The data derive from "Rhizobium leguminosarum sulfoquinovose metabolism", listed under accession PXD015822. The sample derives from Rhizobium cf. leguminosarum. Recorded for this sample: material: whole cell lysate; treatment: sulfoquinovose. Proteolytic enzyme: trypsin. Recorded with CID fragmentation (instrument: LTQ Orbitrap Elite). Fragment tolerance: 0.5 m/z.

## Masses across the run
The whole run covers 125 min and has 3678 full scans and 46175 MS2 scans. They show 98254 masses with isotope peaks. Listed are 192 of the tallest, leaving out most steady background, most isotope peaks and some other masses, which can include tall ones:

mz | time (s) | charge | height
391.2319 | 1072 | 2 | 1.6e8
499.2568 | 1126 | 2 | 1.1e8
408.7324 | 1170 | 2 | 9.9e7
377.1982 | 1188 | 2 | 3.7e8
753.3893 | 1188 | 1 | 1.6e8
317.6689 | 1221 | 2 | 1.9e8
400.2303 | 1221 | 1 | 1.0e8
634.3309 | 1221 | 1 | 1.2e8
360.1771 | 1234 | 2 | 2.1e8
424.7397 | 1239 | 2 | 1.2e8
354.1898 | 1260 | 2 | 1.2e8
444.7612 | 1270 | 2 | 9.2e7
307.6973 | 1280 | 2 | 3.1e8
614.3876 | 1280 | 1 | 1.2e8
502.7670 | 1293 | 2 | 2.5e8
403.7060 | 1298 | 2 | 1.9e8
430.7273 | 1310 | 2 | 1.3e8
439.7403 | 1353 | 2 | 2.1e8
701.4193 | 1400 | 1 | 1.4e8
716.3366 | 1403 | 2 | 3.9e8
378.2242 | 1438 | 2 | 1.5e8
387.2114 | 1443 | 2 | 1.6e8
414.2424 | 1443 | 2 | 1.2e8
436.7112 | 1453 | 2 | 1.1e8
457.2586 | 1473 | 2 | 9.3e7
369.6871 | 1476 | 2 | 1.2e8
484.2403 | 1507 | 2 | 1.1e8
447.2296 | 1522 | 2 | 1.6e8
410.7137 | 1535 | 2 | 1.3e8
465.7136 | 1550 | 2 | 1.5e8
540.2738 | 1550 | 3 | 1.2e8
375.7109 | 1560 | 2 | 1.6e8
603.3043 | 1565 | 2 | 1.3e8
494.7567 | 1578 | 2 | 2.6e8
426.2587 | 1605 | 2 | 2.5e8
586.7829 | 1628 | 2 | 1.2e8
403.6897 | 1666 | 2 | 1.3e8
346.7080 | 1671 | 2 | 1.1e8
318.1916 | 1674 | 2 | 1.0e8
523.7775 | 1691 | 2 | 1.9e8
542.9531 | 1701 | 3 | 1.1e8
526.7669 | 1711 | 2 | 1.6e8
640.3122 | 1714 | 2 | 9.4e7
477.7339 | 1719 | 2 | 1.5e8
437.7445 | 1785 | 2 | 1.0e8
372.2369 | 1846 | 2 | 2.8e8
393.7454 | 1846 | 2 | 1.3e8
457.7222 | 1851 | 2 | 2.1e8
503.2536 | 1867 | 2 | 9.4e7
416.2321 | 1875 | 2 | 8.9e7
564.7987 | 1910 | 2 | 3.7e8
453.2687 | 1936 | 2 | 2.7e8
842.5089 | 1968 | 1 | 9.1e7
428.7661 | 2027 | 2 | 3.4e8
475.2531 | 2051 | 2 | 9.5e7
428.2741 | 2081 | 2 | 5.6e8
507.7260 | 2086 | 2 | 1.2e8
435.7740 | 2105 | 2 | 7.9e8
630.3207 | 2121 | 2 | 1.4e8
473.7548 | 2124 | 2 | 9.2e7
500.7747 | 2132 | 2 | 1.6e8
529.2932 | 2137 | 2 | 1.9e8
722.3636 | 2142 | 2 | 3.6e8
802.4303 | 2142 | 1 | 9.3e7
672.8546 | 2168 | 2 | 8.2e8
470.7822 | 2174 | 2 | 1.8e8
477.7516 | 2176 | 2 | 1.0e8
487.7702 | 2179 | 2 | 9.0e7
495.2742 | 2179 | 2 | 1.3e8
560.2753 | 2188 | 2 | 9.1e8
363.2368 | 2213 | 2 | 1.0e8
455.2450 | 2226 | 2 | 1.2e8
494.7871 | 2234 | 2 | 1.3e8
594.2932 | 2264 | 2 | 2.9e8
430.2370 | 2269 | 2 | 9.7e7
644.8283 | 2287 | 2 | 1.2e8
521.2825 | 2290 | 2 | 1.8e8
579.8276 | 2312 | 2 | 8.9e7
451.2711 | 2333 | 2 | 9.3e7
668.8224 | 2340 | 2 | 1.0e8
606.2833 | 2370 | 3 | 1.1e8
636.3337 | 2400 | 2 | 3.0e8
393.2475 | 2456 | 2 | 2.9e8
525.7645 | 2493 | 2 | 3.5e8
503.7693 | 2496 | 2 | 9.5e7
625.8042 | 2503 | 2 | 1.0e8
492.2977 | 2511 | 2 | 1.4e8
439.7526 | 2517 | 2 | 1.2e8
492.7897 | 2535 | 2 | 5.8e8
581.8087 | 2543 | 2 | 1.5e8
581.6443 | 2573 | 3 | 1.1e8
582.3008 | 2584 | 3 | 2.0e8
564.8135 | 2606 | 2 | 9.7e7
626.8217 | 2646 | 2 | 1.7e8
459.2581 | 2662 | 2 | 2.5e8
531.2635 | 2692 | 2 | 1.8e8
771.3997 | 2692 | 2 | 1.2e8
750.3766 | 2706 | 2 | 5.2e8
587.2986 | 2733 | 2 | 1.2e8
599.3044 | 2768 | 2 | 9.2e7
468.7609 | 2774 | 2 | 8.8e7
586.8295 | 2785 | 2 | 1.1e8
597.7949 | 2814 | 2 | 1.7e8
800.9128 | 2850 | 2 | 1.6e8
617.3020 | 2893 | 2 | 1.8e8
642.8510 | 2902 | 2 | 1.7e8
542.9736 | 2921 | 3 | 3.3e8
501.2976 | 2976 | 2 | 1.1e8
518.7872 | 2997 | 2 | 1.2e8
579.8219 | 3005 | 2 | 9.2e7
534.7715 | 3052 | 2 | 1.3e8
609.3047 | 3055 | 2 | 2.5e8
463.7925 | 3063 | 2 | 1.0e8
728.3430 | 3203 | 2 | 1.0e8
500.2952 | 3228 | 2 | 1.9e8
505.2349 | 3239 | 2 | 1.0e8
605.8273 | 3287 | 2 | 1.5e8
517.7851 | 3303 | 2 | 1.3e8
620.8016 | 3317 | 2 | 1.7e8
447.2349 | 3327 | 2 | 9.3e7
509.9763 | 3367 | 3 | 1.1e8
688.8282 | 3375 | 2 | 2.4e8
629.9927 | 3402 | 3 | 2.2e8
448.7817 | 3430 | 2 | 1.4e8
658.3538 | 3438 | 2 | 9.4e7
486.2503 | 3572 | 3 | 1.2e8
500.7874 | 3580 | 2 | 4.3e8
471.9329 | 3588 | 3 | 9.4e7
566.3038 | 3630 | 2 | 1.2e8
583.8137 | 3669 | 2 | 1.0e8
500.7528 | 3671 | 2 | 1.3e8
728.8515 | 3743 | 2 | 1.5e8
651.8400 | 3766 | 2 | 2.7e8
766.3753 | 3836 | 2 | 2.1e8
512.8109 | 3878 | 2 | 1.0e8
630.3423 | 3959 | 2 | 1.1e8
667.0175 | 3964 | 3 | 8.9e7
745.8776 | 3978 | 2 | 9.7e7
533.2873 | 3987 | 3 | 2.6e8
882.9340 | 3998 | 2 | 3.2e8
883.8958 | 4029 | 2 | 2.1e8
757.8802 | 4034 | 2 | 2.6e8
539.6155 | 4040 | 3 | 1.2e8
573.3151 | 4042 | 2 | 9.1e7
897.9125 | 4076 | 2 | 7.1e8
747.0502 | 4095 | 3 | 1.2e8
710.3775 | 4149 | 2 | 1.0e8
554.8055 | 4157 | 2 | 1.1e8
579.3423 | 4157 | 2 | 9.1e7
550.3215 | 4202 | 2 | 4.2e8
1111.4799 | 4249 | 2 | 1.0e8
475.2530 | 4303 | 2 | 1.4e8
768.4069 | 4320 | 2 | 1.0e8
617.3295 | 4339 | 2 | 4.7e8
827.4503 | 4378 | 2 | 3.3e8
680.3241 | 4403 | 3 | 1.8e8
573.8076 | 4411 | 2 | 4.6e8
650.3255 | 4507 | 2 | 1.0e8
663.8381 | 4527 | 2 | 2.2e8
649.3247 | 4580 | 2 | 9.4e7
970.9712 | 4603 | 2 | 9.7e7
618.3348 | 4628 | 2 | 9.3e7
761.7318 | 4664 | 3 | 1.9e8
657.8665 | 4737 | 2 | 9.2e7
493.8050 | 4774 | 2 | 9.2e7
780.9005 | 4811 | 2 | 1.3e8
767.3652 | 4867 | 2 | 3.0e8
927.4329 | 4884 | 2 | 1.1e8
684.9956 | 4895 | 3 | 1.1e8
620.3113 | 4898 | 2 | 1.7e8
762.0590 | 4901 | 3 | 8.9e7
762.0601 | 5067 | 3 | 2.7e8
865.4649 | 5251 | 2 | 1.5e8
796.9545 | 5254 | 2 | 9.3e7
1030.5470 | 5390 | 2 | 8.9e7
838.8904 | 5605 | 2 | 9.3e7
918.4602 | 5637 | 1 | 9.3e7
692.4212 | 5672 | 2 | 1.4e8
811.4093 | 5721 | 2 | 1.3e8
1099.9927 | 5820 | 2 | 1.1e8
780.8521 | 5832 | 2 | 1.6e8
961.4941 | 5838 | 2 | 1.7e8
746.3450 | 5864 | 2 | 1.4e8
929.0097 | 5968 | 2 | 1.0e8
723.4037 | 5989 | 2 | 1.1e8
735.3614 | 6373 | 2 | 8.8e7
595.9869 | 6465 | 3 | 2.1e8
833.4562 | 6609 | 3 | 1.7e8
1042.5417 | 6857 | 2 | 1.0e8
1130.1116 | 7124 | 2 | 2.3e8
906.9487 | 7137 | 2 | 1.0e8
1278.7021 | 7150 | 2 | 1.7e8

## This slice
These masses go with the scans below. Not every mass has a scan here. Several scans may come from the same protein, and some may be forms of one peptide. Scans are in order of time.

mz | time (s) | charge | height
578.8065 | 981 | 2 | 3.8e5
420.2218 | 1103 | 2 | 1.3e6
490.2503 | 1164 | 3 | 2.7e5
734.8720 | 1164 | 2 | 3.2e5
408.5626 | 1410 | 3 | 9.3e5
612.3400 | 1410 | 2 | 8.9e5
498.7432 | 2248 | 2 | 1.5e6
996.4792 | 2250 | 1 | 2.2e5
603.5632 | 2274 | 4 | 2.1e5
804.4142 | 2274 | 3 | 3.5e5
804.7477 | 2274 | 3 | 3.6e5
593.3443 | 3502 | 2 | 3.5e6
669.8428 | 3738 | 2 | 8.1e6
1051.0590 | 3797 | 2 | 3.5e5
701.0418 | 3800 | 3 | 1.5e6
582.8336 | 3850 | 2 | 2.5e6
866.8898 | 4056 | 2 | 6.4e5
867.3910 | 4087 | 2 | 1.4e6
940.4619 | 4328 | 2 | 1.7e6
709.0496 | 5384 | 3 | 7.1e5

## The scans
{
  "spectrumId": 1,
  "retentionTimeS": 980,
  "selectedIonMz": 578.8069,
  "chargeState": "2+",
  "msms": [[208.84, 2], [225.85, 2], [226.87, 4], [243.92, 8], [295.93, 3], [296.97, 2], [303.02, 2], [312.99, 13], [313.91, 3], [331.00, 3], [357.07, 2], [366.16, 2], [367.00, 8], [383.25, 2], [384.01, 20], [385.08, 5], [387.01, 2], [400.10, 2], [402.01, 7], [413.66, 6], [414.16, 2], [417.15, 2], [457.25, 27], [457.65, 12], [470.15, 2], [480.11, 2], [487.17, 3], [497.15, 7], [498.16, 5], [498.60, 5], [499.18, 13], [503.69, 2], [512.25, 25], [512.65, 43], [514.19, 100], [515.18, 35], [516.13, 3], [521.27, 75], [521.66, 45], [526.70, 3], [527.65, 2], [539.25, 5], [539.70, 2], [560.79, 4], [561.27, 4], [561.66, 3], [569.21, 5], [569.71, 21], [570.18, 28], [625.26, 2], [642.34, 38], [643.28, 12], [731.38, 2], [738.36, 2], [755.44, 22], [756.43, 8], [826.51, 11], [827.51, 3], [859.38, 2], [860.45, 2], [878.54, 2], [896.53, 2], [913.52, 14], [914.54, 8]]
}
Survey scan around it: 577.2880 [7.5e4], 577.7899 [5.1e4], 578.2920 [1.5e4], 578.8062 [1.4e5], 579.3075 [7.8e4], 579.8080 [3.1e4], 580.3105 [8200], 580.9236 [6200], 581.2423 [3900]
Ranking:
1. DQSALKPNQR, 0.99
Ion assignments:
312.99: b3-H2O
331.00: b3
384.01: b4-H2O
400.10: y3-NH3
402.01: b4
413.66: y7^2
417.15: y3
457.25: y8^2
487.17: a5
512.25: y9-H2O^2
514.19: y4
521.27: y9^2
569.71: precursor-H2O^2
642.34: y5
738.36: y6-NH3
755.44: y6
756.43: y6 iso1
826.51: y7
827.51: y7 iso1
896.53: y8-NH3
913.52: y8
914.54: y8 iso1

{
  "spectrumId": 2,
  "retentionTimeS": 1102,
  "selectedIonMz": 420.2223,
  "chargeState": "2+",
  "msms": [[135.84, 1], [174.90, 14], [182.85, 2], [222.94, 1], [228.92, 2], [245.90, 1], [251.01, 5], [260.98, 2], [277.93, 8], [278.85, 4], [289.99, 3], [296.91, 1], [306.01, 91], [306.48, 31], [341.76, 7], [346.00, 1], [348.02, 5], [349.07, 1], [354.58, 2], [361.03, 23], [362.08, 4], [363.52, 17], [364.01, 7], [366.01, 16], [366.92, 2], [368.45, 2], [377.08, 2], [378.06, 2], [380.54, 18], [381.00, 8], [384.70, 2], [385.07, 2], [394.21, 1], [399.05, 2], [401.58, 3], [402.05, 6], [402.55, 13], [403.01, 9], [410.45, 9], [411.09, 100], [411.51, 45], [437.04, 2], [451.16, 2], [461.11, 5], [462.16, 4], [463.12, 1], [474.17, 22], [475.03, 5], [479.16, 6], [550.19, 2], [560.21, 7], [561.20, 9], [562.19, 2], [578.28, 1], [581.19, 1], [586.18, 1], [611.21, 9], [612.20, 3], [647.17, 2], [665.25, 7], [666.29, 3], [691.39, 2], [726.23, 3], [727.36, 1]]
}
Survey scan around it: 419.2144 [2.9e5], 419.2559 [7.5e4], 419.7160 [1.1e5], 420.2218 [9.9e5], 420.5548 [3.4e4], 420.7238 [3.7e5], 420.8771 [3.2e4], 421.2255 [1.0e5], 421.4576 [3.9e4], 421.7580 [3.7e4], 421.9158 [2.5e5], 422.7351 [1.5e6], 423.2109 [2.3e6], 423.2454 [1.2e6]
Ranking:
1. LDHLADR, 0.65
2. IDHIADR, 0.30
Ion assignments for the leading candidate:
174.90: y1
289.99: y2
306.01: y5^2
348.02: b3-H2O
361.03: y3
362.08: y3 iso1
363.52: y6^2
366.01: b3
366.92: b3 iso1
411.09: precursor-H2O^2
451.16: a4
461.11: b4-H2O
474.17: y4
475.03: y4 iso1
479.16: b4
550.19: b5
611.21: y5
612.20: y5 iso1
665.25: b6
666.29: b6 iso1
726.23: y6
727.36: y6 iso1

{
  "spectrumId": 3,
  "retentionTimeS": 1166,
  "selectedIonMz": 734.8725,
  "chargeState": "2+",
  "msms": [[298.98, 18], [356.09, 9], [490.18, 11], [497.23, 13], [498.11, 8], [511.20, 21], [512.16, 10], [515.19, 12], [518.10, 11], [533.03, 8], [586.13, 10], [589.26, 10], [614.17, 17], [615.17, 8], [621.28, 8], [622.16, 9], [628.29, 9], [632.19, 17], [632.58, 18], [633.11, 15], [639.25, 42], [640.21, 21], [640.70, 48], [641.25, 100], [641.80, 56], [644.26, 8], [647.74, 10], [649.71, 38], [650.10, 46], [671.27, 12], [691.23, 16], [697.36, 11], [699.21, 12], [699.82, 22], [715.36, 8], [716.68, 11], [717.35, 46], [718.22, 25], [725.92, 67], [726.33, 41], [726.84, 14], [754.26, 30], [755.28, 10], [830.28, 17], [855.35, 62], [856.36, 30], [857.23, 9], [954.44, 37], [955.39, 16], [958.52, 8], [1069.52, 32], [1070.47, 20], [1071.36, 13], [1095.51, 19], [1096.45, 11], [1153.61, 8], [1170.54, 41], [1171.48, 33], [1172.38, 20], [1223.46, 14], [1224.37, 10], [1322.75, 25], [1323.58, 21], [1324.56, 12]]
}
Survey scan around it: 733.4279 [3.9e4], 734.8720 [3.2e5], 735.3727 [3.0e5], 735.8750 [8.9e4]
Ranking:
1. AVQTDVTDQHQVK, 0.99
Ion assignments:
298.98: b3
356.09: y3-H2O
497.23: b5-H2O
511.20: y4
515.19: b5
614.17: b6
615.17: b6 iso1
621.28: y5-H2O
639.25: y5
640.21: y5 iso1
650.10: y11^2
697.36: b7-H2O
699.21: y12^2
715.36: b7
725.92: precursor-H2O^2
754.26: y6
755.28: y6 iso1
830.28: b8
855.35: y7
856.36: y7 iso1
954.44: y8
955.39: y8 iso1
958.52: b9
1069.52: y9
1070.47: y9 iso1
1095.51: b10
1096.45: b10 iso1
1170.54: y10
1171.48: y10 iso1
1223.46: b11
1224.37: b11 iso1

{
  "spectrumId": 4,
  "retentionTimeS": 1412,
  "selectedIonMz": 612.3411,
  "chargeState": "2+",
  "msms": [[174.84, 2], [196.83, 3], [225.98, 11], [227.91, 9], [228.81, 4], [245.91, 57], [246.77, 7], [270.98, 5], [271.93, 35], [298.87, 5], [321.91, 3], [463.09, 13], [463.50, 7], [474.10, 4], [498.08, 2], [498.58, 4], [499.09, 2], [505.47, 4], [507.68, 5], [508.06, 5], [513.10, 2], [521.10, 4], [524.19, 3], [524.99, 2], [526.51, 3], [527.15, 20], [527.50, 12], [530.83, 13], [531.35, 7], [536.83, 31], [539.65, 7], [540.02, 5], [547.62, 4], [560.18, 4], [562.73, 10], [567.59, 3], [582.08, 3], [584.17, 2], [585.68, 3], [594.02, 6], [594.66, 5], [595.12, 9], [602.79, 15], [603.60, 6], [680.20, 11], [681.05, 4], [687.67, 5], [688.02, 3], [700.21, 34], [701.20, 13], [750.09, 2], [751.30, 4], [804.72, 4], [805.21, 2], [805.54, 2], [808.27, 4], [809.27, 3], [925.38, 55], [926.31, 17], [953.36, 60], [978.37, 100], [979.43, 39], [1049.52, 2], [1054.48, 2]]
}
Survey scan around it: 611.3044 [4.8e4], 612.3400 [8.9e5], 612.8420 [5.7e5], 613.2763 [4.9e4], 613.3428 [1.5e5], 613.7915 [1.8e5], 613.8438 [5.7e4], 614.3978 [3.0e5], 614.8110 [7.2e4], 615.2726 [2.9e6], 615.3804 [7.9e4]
Ranking:
1. VAGAPKPEIDAR, 0.99
Ion assignments:
174.84: y1
227.91: b3
245.91: y2
270.98: a4
463.09: y8^2
474.10: y4
524.19: b6
527.15: y10^2
562.73: y11^2
700.21: y6
701.20: y6 iso1
925.38: y8
926.31: y8 iso1
978.37: b10
979.43: b10 iso1
1049.52: b11

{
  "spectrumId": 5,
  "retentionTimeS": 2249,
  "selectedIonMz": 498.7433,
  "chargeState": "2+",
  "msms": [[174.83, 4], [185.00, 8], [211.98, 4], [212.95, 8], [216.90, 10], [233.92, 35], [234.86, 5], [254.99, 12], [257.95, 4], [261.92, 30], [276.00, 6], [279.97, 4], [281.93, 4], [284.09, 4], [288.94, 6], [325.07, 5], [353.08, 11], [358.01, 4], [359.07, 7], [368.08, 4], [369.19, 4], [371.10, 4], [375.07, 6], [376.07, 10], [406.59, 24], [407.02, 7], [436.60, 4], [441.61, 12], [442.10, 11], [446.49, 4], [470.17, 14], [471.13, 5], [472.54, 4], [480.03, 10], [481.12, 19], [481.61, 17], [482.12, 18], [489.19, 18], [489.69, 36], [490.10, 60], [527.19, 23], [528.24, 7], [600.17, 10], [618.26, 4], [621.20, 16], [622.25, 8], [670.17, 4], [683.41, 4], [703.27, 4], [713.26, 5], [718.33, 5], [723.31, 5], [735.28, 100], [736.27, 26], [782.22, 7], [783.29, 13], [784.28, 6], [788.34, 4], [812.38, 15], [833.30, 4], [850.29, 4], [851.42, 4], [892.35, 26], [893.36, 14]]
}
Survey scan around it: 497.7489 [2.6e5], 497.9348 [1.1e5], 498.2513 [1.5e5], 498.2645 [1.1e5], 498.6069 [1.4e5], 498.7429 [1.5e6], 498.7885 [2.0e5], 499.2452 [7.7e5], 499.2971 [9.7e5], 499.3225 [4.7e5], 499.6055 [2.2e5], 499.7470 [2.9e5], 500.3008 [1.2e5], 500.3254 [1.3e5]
Ranking:
1. NFNMTIEK, 0.99
Ion assignments:
233.92: a2
257.95: y2-H2O
261.92: b2
276.00: y2
358.01: b3-H2O
359.07: b3-NH3
368.08: y6^2
371.10: y3-H2O
376.07: b3
441.61: y7^2
489.19: b4-H2O
489.69: precursor-H2O^2
621.20: y5
622.25: y5 iso1
703.27: b6-H2O
718.33: y6-NH3
735.28: y6
736.27: y6 iso1
833.30: b7-NH3
850.29: b7

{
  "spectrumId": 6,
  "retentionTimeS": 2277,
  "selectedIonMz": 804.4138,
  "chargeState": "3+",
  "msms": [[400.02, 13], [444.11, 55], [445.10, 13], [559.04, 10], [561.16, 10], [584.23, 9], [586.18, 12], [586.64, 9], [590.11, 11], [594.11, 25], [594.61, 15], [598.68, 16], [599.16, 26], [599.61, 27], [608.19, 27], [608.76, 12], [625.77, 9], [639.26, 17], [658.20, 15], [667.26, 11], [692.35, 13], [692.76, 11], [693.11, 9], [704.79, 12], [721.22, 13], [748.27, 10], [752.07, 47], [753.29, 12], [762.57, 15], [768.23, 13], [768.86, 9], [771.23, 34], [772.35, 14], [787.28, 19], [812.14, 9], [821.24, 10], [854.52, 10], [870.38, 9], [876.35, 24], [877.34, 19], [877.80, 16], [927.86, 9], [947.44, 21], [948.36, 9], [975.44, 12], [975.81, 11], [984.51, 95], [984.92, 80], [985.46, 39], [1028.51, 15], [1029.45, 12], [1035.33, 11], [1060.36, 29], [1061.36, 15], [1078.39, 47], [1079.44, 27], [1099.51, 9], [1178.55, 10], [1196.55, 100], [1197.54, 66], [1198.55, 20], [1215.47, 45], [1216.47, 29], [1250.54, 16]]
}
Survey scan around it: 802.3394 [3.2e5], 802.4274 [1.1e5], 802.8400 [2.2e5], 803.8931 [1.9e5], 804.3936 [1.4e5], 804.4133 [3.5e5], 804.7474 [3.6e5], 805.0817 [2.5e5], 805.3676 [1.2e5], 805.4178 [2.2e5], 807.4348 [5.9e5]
Ranking:
1. RQEVAYETTHPAGTVIVDTPAR, 0.99
Ion assignments:
444.11: y4
445.10: y4 iso1
559.04: y5
584.23: b5
598.68: y12^2
608.19: b10^2
658.20: y6
667.26: y13^2
692.35: b12^2
721.22: b13^2
768.23: y15^2
771.23: b14^2 or y7
870.38: y8
876.35: b7
877.80: b16^2
984.51: b18^2
1028.51: y10
1029.45: y10 iso1
1060.36: b9-H2O
1078.39: b9
1079.44: b9 iso1
1099.51: y11
1196.55: y12
1197.54: y12 iso1
1215.47: b10
1216.47: b10 iso1

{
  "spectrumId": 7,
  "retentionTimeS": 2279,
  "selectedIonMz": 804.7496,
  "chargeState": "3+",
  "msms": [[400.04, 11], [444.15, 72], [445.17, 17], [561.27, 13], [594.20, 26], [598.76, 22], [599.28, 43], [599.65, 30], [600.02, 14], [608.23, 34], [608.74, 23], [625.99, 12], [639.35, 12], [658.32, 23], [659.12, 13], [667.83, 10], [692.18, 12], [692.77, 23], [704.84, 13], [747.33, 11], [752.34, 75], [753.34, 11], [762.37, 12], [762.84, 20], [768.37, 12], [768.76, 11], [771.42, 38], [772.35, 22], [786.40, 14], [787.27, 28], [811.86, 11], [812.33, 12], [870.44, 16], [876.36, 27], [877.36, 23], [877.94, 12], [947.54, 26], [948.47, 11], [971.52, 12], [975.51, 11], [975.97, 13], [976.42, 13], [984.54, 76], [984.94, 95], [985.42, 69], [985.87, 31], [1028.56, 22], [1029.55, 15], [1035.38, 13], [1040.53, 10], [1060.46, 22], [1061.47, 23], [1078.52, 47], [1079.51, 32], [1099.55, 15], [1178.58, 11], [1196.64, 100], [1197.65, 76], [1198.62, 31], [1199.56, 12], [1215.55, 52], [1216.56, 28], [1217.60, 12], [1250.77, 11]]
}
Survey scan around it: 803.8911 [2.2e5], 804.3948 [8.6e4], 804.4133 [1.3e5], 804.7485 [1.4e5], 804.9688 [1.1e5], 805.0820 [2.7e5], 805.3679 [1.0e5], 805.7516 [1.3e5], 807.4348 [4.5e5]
Ranking:
1. RQEVAYETTHPAGTVIVDTPAR via the M+1 peak, 0.99
Ion assignments:
444.15: y4
445.17: y4 iso1
599.28: y12^2
608.23: b10^2
658.32: y6
659.12: y6 iso1
667.83: y13^2
692.77: b12^2
747.33: b6
752.34: y21^3
762.37: b14-H2O^2
768.37: y15^2
771.42: y7
772.35: y7 iso1
811.86: b15-H2O^2
870.44: y8
876.36: b7
877.94: b16^2
971.52: y9
975.51: b18-H2O^2
984.94: b18^2
1028.56: y10
1029.55: y10 iso1
1060.46: b9-H2O
1061.47: b9-NH3
1078.52: b9
1079.51: b9 iso1
1099.55: y11
1196.64: y12
1197.65: y12 iso1
1215.55: b10
1216.56: b10 iso1

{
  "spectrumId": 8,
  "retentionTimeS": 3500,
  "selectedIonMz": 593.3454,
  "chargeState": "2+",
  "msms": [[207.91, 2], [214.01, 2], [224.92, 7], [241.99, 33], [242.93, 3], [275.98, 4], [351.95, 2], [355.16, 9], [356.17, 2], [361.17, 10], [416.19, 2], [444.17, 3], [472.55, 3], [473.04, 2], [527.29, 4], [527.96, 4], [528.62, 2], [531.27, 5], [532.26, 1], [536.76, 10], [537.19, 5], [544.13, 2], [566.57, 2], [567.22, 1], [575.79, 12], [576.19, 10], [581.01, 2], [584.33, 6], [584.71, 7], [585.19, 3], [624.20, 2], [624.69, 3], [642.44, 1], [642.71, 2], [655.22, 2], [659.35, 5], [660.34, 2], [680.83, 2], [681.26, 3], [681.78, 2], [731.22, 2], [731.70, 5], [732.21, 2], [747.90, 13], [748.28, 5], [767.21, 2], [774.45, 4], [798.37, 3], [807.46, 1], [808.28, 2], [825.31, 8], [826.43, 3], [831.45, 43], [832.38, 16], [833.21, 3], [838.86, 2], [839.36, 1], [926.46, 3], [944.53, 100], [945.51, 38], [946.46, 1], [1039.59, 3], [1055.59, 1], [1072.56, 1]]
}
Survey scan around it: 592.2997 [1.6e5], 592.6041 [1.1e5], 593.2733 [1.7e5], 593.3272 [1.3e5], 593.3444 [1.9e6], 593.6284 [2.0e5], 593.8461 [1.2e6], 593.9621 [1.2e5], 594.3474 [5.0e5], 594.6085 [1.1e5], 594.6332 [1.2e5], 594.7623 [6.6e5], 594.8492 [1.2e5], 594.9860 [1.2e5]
Ranking:
1. IQIGDQAVTLK, 0.85
Ion assignments:
224.92: b2-NH3
241.99: b2
355.16: b3
356.17: b3 iso1
361.17: y3
527.29: b5
531.27: y5
532.26: y5 iso1
536.76: y10^2
584.33: precursor-H2O^2
655.22: b6
659.35: y6
660.34: y6 iso1
774.45: y7
808.28: b8-NH3
825.31: b8
826.43: b8 iso1
831.45: y8
832.38: y8 iso1
944.53: y9
945.51: y9 iso1
1039.59: b10

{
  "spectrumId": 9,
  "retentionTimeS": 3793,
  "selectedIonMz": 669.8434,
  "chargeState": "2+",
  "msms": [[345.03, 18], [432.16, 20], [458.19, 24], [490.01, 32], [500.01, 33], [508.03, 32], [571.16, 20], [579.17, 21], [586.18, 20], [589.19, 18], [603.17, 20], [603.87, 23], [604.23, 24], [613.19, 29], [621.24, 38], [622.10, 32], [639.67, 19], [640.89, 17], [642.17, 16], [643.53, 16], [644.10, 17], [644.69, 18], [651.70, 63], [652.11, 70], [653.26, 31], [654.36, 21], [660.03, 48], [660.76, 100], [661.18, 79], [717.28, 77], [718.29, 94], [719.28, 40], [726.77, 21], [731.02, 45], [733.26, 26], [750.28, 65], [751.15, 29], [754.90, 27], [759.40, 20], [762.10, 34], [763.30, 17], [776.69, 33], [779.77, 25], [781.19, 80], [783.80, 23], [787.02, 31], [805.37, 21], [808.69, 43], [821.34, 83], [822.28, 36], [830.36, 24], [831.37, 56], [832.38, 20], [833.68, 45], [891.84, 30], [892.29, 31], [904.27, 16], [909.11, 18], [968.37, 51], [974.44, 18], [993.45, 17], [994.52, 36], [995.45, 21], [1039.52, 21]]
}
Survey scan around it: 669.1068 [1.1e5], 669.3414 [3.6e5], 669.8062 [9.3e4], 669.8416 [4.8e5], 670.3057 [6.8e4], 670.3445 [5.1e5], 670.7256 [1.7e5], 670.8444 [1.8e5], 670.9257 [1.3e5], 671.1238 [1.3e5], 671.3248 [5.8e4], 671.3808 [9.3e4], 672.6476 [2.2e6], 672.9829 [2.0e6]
Ranking:
1. EGLAFAGNAYIGR, 0.99
Ion assignments:
345.03: y3
571.16: b6-H2O
579.17: y5
589.19: b6
660.76: precursor-H2O^2
733.26: y7-NH3
750.28: y7
751.15: y7 iso1
821.34: y8
822.28: y8 iso1
831.37: b9
832.38: b9 iso1
968.37: y9
994.52: b10
995.45: b10 iso1
1039.52: y10

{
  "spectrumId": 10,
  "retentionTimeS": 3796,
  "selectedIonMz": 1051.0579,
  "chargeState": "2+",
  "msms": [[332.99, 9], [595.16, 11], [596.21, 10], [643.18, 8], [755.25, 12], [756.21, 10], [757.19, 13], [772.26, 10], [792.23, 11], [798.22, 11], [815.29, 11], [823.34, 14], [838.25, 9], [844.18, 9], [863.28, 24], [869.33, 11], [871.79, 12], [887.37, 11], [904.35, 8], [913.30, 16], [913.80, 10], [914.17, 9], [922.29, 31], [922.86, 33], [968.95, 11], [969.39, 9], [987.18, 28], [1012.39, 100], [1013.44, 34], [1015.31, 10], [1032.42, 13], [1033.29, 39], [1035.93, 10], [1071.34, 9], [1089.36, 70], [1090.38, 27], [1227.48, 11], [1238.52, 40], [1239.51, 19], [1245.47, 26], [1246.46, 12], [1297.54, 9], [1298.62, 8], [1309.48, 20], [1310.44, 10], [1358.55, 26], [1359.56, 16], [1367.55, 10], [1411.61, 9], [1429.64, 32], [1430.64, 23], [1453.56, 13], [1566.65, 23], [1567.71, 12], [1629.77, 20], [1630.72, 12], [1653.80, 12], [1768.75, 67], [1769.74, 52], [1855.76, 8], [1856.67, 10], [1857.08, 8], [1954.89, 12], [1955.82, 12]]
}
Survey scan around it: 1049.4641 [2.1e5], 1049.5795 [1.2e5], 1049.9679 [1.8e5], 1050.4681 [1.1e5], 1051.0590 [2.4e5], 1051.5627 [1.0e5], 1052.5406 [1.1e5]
Ranking:
1. AGETISLALRPEAGSLSDSVK, 0.99
Ion assignments:
332.99: y3
772.26: y15^2
792.23: y8
815.29: y16^2
838.25: b9-H2O
863.28: y9
871.79: y17^2
922.86: y18^2
1012.39: b10
1013.44: b10 iso1
1015.31: y20^2
1071.34: y11-H2O
1089.36: y11
1090.38: y11 iso1
1227.48: y12-H2O
1238.52: b12
1239.51: b12 iso1
1245.47: y12
1246.46: y12 iso1
1309.48: b13
1310.44: b13 iso1
1358.55: y13
1359.56: y13 iso1
1411.61: y14-H2O
1429.64: y14
1430.64: y14 iso1
1453.56: b15
1566.65: b16
1567.71: b16 iso1
1629.77: y16
1630.72: y16 iso1
1653.80: b17
1768.75: b18
1769.74: b18 iso1
1855.76: b19
1856.67: b19 iso1
1954.89: b20
1955.82: b20 iso1

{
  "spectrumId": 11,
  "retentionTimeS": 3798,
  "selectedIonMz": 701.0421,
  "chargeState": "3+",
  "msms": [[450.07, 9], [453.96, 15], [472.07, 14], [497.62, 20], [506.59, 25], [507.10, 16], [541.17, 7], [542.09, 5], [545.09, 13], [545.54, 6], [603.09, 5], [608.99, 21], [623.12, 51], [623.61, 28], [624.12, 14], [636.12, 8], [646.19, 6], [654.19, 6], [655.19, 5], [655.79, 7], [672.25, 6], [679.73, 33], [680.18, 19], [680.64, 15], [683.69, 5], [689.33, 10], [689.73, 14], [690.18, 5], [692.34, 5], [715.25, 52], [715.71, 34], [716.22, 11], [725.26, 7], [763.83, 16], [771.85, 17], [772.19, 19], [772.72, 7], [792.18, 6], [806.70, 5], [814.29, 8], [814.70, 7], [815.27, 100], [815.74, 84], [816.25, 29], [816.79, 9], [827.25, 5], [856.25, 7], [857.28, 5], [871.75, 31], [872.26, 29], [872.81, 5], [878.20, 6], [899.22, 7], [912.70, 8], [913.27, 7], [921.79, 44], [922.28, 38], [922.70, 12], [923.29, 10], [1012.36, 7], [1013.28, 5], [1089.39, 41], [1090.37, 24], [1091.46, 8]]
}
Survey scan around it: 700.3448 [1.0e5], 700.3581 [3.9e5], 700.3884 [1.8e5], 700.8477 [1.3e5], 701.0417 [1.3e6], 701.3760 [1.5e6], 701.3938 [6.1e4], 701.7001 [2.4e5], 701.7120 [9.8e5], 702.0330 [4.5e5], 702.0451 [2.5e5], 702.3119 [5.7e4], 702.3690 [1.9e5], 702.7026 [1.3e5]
The same neutral mass as scan 10, at another charge and at about the same time. Recurring here: that scan's y11, y15^2, y16^2 and y17^2.
Ranking:
1. AGETISLALRPEAGSLSDSVK, 0.99
Ion assignments:
472.07: b5
507.10: b10^2
541.17: b6-H2O
545.09: y11^2
623.12: y12^2
672.25: b7
679.73: y13^2
715.25: y14^2
772.19: y15^2
815.27: y16^2
871.75: y17^2
922.28: y18^2
1089.39: y11
1090.37: y11 iso1

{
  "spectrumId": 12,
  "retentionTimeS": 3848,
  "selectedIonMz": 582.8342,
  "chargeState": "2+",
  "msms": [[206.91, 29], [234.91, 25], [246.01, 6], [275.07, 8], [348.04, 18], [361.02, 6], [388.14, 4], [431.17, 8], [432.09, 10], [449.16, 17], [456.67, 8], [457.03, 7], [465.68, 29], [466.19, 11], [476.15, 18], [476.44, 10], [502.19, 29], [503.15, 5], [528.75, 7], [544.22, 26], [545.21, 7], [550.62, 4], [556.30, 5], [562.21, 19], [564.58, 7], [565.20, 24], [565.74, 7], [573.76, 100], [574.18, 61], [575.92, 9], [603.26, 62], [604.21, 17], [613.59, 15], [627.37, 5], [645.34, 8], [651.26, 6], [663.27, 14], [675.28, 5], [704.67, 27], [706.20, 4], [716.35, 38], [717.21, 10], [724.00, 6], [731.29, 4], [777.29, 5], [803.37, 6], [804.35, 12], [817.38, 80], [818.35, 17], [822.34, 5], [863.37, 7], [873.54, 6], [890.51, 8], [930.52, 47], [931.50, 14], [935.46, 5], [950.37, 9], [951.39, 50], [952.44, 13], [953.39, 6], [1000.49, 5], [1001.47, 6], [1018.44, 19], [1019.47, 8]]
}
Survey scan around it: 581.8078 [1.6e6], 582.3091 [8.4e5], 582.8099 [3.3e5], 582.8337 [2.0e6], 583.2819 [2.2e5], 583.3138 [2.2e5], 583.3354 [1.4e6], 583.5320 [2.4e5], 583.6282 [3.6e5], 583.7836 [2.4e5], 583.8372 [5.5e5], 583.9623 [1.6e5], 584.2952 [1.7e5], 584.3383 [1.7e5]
Ranking:
1. SFLTLTNIQK, 0.99
Ion assignments:
206.91: a2
234.91: b2
275.07: y2
348.04: b3
388.14: y3
431.17: b4-H2O
432.09: b4-NH3
449.16: b4
465.68: y8^2
502.19: y4
503.15: y4 iso1
544.22: b5-H2O
545.21: b5-H2O iso1
562.21: b5
573.76: precursor-H2O^2
603.26: y5
604.21: y5 iso1
645.34: b6-H2O
663.27: b6
716.35: y6
717.21: y6 iso1
777.29: b7
817.38: y7
818.35: y7 iso1
890.51: b8
930.52: y8
931.50: y8 iso1
1000.49: b9-H2O
1001.47: b9-NH3
1018.44: b9
1019.47: b9 iso1

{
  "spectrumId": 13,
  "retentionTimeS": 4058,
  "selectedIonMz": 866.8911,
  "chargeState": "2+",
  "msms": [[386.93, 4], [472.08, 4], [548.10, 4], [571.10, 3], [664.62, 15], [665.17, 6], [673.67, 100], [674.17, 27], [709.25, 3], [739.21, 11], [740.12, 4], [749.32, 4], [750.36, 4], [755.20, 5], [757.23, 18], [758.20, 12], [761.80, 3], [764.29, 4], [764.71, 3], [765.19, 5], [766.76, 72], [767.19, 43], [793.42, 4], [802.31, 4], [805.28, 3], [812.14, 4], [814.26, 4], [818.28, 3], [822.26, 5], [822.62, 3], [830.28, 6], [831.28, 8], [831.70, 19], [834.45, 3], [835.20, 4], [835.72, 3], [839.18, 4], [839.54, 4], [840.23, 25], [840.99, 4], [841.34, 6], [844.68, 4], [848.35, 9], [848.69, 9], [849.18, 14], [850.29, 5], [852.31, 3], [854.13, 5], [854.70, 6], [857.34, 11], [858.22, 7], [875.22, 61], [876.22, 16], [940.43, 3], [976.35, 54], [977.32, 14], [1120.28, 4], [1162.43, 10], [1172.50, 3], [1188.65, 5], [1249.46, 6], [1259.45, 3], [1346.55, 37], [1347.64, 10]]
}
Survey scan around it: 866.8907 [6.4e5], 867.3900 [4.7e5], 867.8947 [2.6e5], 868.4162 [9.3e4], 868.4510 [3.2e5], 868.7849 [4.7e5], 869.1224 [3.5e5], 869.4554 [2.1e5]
Ranking:
1. AEWPSWTPTENMQR, 0.99
Ion assignments:
386.93: b3
548.10: y4
571.10: b5
664.62: y11-H2O^2
673.67: y11^2
739.21: b6-H2O
740.12: b6-H2O iso1
757.23: b6
766.76: y12^2
830.28: a7
831.70: y13^2
840.23: b7-H2O
857.34: y7-H2O
875.22: y7
876.22: y7 iso1
976.35: y8
977.32: y8 iso1
1162.43: y9
1249.46: y10
1346.55: y11
1347.64: y11 iso1

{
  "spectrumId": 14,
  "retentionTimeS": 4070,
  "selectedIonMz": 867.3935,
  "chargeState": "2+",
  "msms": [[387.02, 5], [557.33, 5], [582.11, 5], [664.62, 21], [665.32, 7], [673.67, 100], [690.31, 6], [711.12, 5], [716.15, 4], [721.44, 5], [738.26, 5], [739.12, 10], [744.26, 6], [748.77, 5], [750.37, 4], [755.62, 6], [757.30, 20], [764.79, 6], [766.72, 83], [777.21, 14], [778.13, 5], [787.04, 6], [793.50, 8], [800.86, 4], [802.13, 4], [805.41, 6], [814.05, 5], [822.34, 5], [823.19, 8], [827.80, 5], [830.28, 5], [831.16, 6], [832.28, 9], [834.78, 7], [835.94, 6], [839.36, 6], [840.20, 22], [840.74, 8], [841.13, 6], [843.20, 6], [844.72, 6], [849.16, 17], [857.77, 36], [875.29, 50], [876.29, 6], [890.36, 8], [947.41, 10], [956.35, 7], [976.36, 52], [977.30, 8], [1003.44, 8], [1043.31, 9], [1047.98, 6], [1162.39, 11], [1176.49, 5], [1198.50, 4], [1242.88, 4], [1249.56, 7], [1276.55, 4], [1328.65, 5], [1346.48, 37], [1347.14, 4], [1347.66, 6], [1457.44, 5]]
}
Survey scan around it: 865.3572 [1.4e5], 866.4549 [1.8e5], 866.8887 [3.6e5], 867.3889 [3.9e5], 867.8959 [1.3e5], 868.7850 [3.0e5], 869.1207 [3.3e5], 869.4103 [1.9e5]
Ranking:
1. AEWPSWTPTENMQR via the M+1 peak, 0.99
Ion assignments:
387.02: b3
673.67: y11^2
739.12: b6-H2O
757.30: b6
766.72: y12^2
830.28: a7
840.20: b7-H2O
857.77: precursor-H2O^2
875.29: y7
876.29: y7 iso1
976.36: y8
977.30: y8 iso1
1162.39: y9
1249.56: y10
1328.65: y11-H2O
1346.48: y11

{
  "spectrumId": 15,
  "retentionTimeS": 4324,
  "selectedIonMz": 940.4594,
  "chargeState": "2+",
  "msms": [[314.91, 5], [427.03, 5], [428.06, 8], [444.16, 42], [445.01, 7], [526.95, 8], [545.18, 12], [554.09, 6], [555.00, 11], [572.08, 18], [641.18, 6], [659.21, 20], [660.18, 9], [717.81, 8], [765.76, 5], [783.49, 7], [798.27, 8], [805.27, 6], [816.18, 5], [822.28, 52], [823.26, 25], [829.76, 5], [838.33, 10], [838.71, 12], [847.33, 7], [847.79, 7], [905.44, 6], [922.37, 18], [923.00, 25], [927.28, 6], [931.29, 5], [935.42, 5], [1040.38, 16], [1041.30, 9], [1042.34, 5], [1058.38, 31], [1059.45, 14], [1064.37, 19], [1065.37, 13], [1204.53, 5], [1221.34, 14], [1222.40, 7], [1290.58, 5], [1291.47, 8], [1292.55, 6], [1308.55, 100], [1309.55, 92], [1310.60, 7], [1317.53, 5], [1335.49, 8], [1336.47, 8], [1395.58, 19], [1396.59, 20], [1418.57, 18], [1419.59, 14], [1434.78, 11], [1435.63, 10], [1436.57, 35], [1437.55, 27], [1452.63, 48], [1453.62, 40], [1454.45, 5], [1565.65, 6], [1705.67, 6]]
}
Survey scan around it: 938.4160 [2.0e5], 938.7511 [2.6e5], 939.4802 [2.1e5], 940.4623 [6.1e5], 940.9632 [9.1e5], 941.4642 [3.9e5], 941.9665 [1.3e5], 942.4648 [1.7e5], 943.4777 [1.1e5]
Ranking:
1. ADQIGSPFEIYNTPATR, 0.99
Ion assignments:
314.91: b3
427.03: y4-NH3
428.06: b4
444.16: y4
445.01: y4 iso1
545.18: y5
554.09: b6-H2O
555.00: b6-NH3
572.08: b6
659.21: y6
660.18: y6 iso1
717.81: y13-H2O^2
783.49: y14^2
798.27: b8-H2O
805.27: y7-NH3
816.18: b8
822.28: y7
823.26: y7 iso1
838.33: y15-H2O^2
847.33: y15^2
927.28: b9-H2O
931.29: precursor-H2O^2
935.42: y8
1040.38: b10-H2O
1041.30: b10-H2O iso1
1058.38: b10
1059.45: b10 iso1
1064.37: y9
1065.37: y9 iso1
1204.53: b11-NH3
1221.34: b11
1222.40: b11 iso1
1290.58: y11-H2O
1291.47: y11-NH3
1292.55: y11-NH3 iso1
1308.55: y11
1309.55: y11 iso1
1317.53: b12-H2O
1335.49: b12
1336.47: b12 iso1
1395.58: y12
1396.59: y12 iso1
1418.57: b13-H2O
1419.59: b13-H2O iso1
1436.57: b13
1437.55: b13 iso1
1452.63: y13
1453.62: y13 iso1
1565.65: y14
1705.67: b16

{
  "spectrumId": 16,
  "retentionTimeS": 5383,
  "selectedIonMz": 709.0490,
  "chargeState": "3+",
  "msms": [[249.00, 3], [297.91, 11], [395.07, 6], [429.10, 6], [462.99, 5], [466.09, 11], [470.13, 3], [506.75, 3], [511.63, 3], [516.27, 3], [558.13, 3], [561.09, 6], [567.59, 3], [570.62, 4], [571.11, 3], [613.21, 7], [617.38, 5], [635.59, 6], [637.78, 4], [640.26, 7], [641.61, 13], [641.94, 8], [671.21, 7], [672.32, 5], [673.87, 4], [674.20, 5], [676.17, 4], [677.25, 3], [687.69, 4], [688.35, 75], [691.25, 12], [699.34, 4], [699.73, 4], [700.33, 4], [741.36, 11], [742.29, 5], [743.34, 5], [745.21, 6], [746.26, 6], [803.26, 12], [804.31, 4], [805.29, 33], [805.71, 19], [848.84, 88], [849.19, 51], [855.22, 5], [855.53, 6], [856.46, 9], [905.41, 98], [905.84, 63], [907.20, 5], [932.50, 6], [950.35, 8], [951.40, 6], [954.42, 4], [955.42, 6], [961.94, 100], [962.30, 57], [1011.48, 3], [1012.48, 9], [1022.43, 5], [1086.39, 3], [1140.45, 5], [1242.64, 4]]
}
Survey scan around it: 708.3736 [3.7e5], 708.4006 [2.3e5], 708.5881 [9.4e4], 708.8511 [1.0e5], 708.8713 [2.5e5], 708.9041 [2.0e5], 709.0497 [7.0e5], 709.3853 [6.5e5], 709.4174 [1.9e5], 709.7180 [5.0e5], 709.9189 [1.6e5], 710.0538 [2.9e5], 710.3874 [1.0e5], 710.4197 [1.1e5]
Ranking:
1. TTIISPGAVSTELLEHISEK, 0.90
Ion assignments:
429.10: b4
516.27: b5
641.61: y18^3
741.36: b8
805.29: y15^2
848.84: y16^2
855.53: y7
905.41: y17^2
950.35: y8-H2O
961.94: y18^2
1012.48: y19^2

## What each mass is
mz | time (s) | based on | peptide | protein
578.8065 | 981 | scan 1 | DQSALKPNQR | Spermidine/putrescine ABC transporter ATP-binding protein (A0A179BX37)
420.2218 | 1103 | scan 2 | LDHLADR (I or L uncertain) | Spermidine/putrescine ABC transporter ATP-binding protein (A0A179BX37)
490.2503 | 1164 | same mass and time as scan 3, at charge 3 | AVQTDVTDQHQVK | Serine 3-dehydrogenase (A0A179BVM7)
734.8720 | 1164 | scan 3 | AVQTDVTDQHQVK | Serine 3-dehydrogenase (A0A179BVM7)
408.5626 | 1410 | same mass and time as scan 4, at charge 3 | VAGAPKPEIDAR | Spermidine/putrescine ABC transporter ATP-binding protein (A0A179BX37)
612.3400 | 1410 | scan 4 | VAGAPKPEIDAR | Spermidine/putrescine ABC transporter ATP-binding protein (A0A179BX37)
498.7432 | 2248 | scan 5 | NFNMTIEK | Spermidine/putrescine ABC transporter ATP-binding protein (A0A179BX37)
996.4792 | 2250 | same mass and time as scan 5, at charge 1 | NFNMTIEK | Spermidine/putrescine ABC transporter ATP-binding protein (A0A179BX37)
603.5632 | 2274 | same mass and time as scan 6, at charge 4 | RQEVAYETTHPAGTVIVDTPAR | L,D-transpeptidase family protein (A0A6P0B6B9)
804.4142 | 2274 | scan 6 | RQEVAYETTHPAGTVIVDTPAR | L,D-transpeptidase family protein (A0A6P0B6B9)
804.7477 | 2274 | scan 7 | RQEVAYETTHPAGTVIVDTPAR via the M+1 peak | L,D-transpeptidase family protein (A0A6P0B6B9)
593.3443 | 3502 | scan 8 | IQIGDQAVTLK | -
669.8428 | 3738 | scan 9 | EGLAFAGNAYIGR | L,D-transpeptidase family protein (A0A6P0B6B9)
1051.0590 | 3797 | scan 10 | AGETISLALRPEAGSLSDSVK | Spermidine/putrescine ABC transporter ATP-binding protein (A0A179BX37)
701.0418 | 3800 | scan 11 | AGETISLALRPEAGSLSDSVK | Spermidine/putrescine ABC transporter ATP-binding protein (A0A179BX37)
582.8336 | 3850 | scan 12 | SFLTLTNIQK | Spermidine/putrescine ABC transporter ATP-binding protein (A0A179BX37)
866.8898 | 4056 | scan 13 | AEWPSWTPTENMQR | L,D-transpeptidase family protein (A0A6P0B6B9)
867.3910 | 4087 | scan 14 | AEWPSWTPTENMQR via the M+1 peak | L,D-transpeptidase family protein (A0A6P0B6B9)
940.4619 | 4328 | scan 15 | ADQIGSPFEIYNTPATR | Spermidine/putrescine ABC transporter ATP-binding protein (A0A179BX37)
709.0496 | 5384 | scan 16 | TTIISPGAVSTELLEHISEK | Serine 3-dehydrogenase (A0A179BVM7)

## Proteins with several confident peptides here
- Scans 1, 2, 4, 5, 10, 11, 12 and 15: 7 peptides of Spermidine/putrescine ABC transporter ATP-binding protein (A4U53_14825, A0A179BX37, Rhizobium leguminosarum). These scans cover residues 2-11, 21-28, 66-75, 102-113, 123-129, 212-228 and 270-290 of its 353 residues.
- Scans 3 and 16: 2 peptides of Serine 3-dehydrogenase (A4U53_17315, A0A179BVM7, Rhizobium leguminosarum). These scans cover residues 60-72 and 181-200 of its 248 residues.
- Scans 6, 7, 9, 13 and 14: 3 peptides of L,D-transpeptidase family protein (GR204_15720, A0A6P0B6B9, Rhizobium leguminosarum). These scans cover residues 54-75, 96-108 and 110-123 of its 204 residues.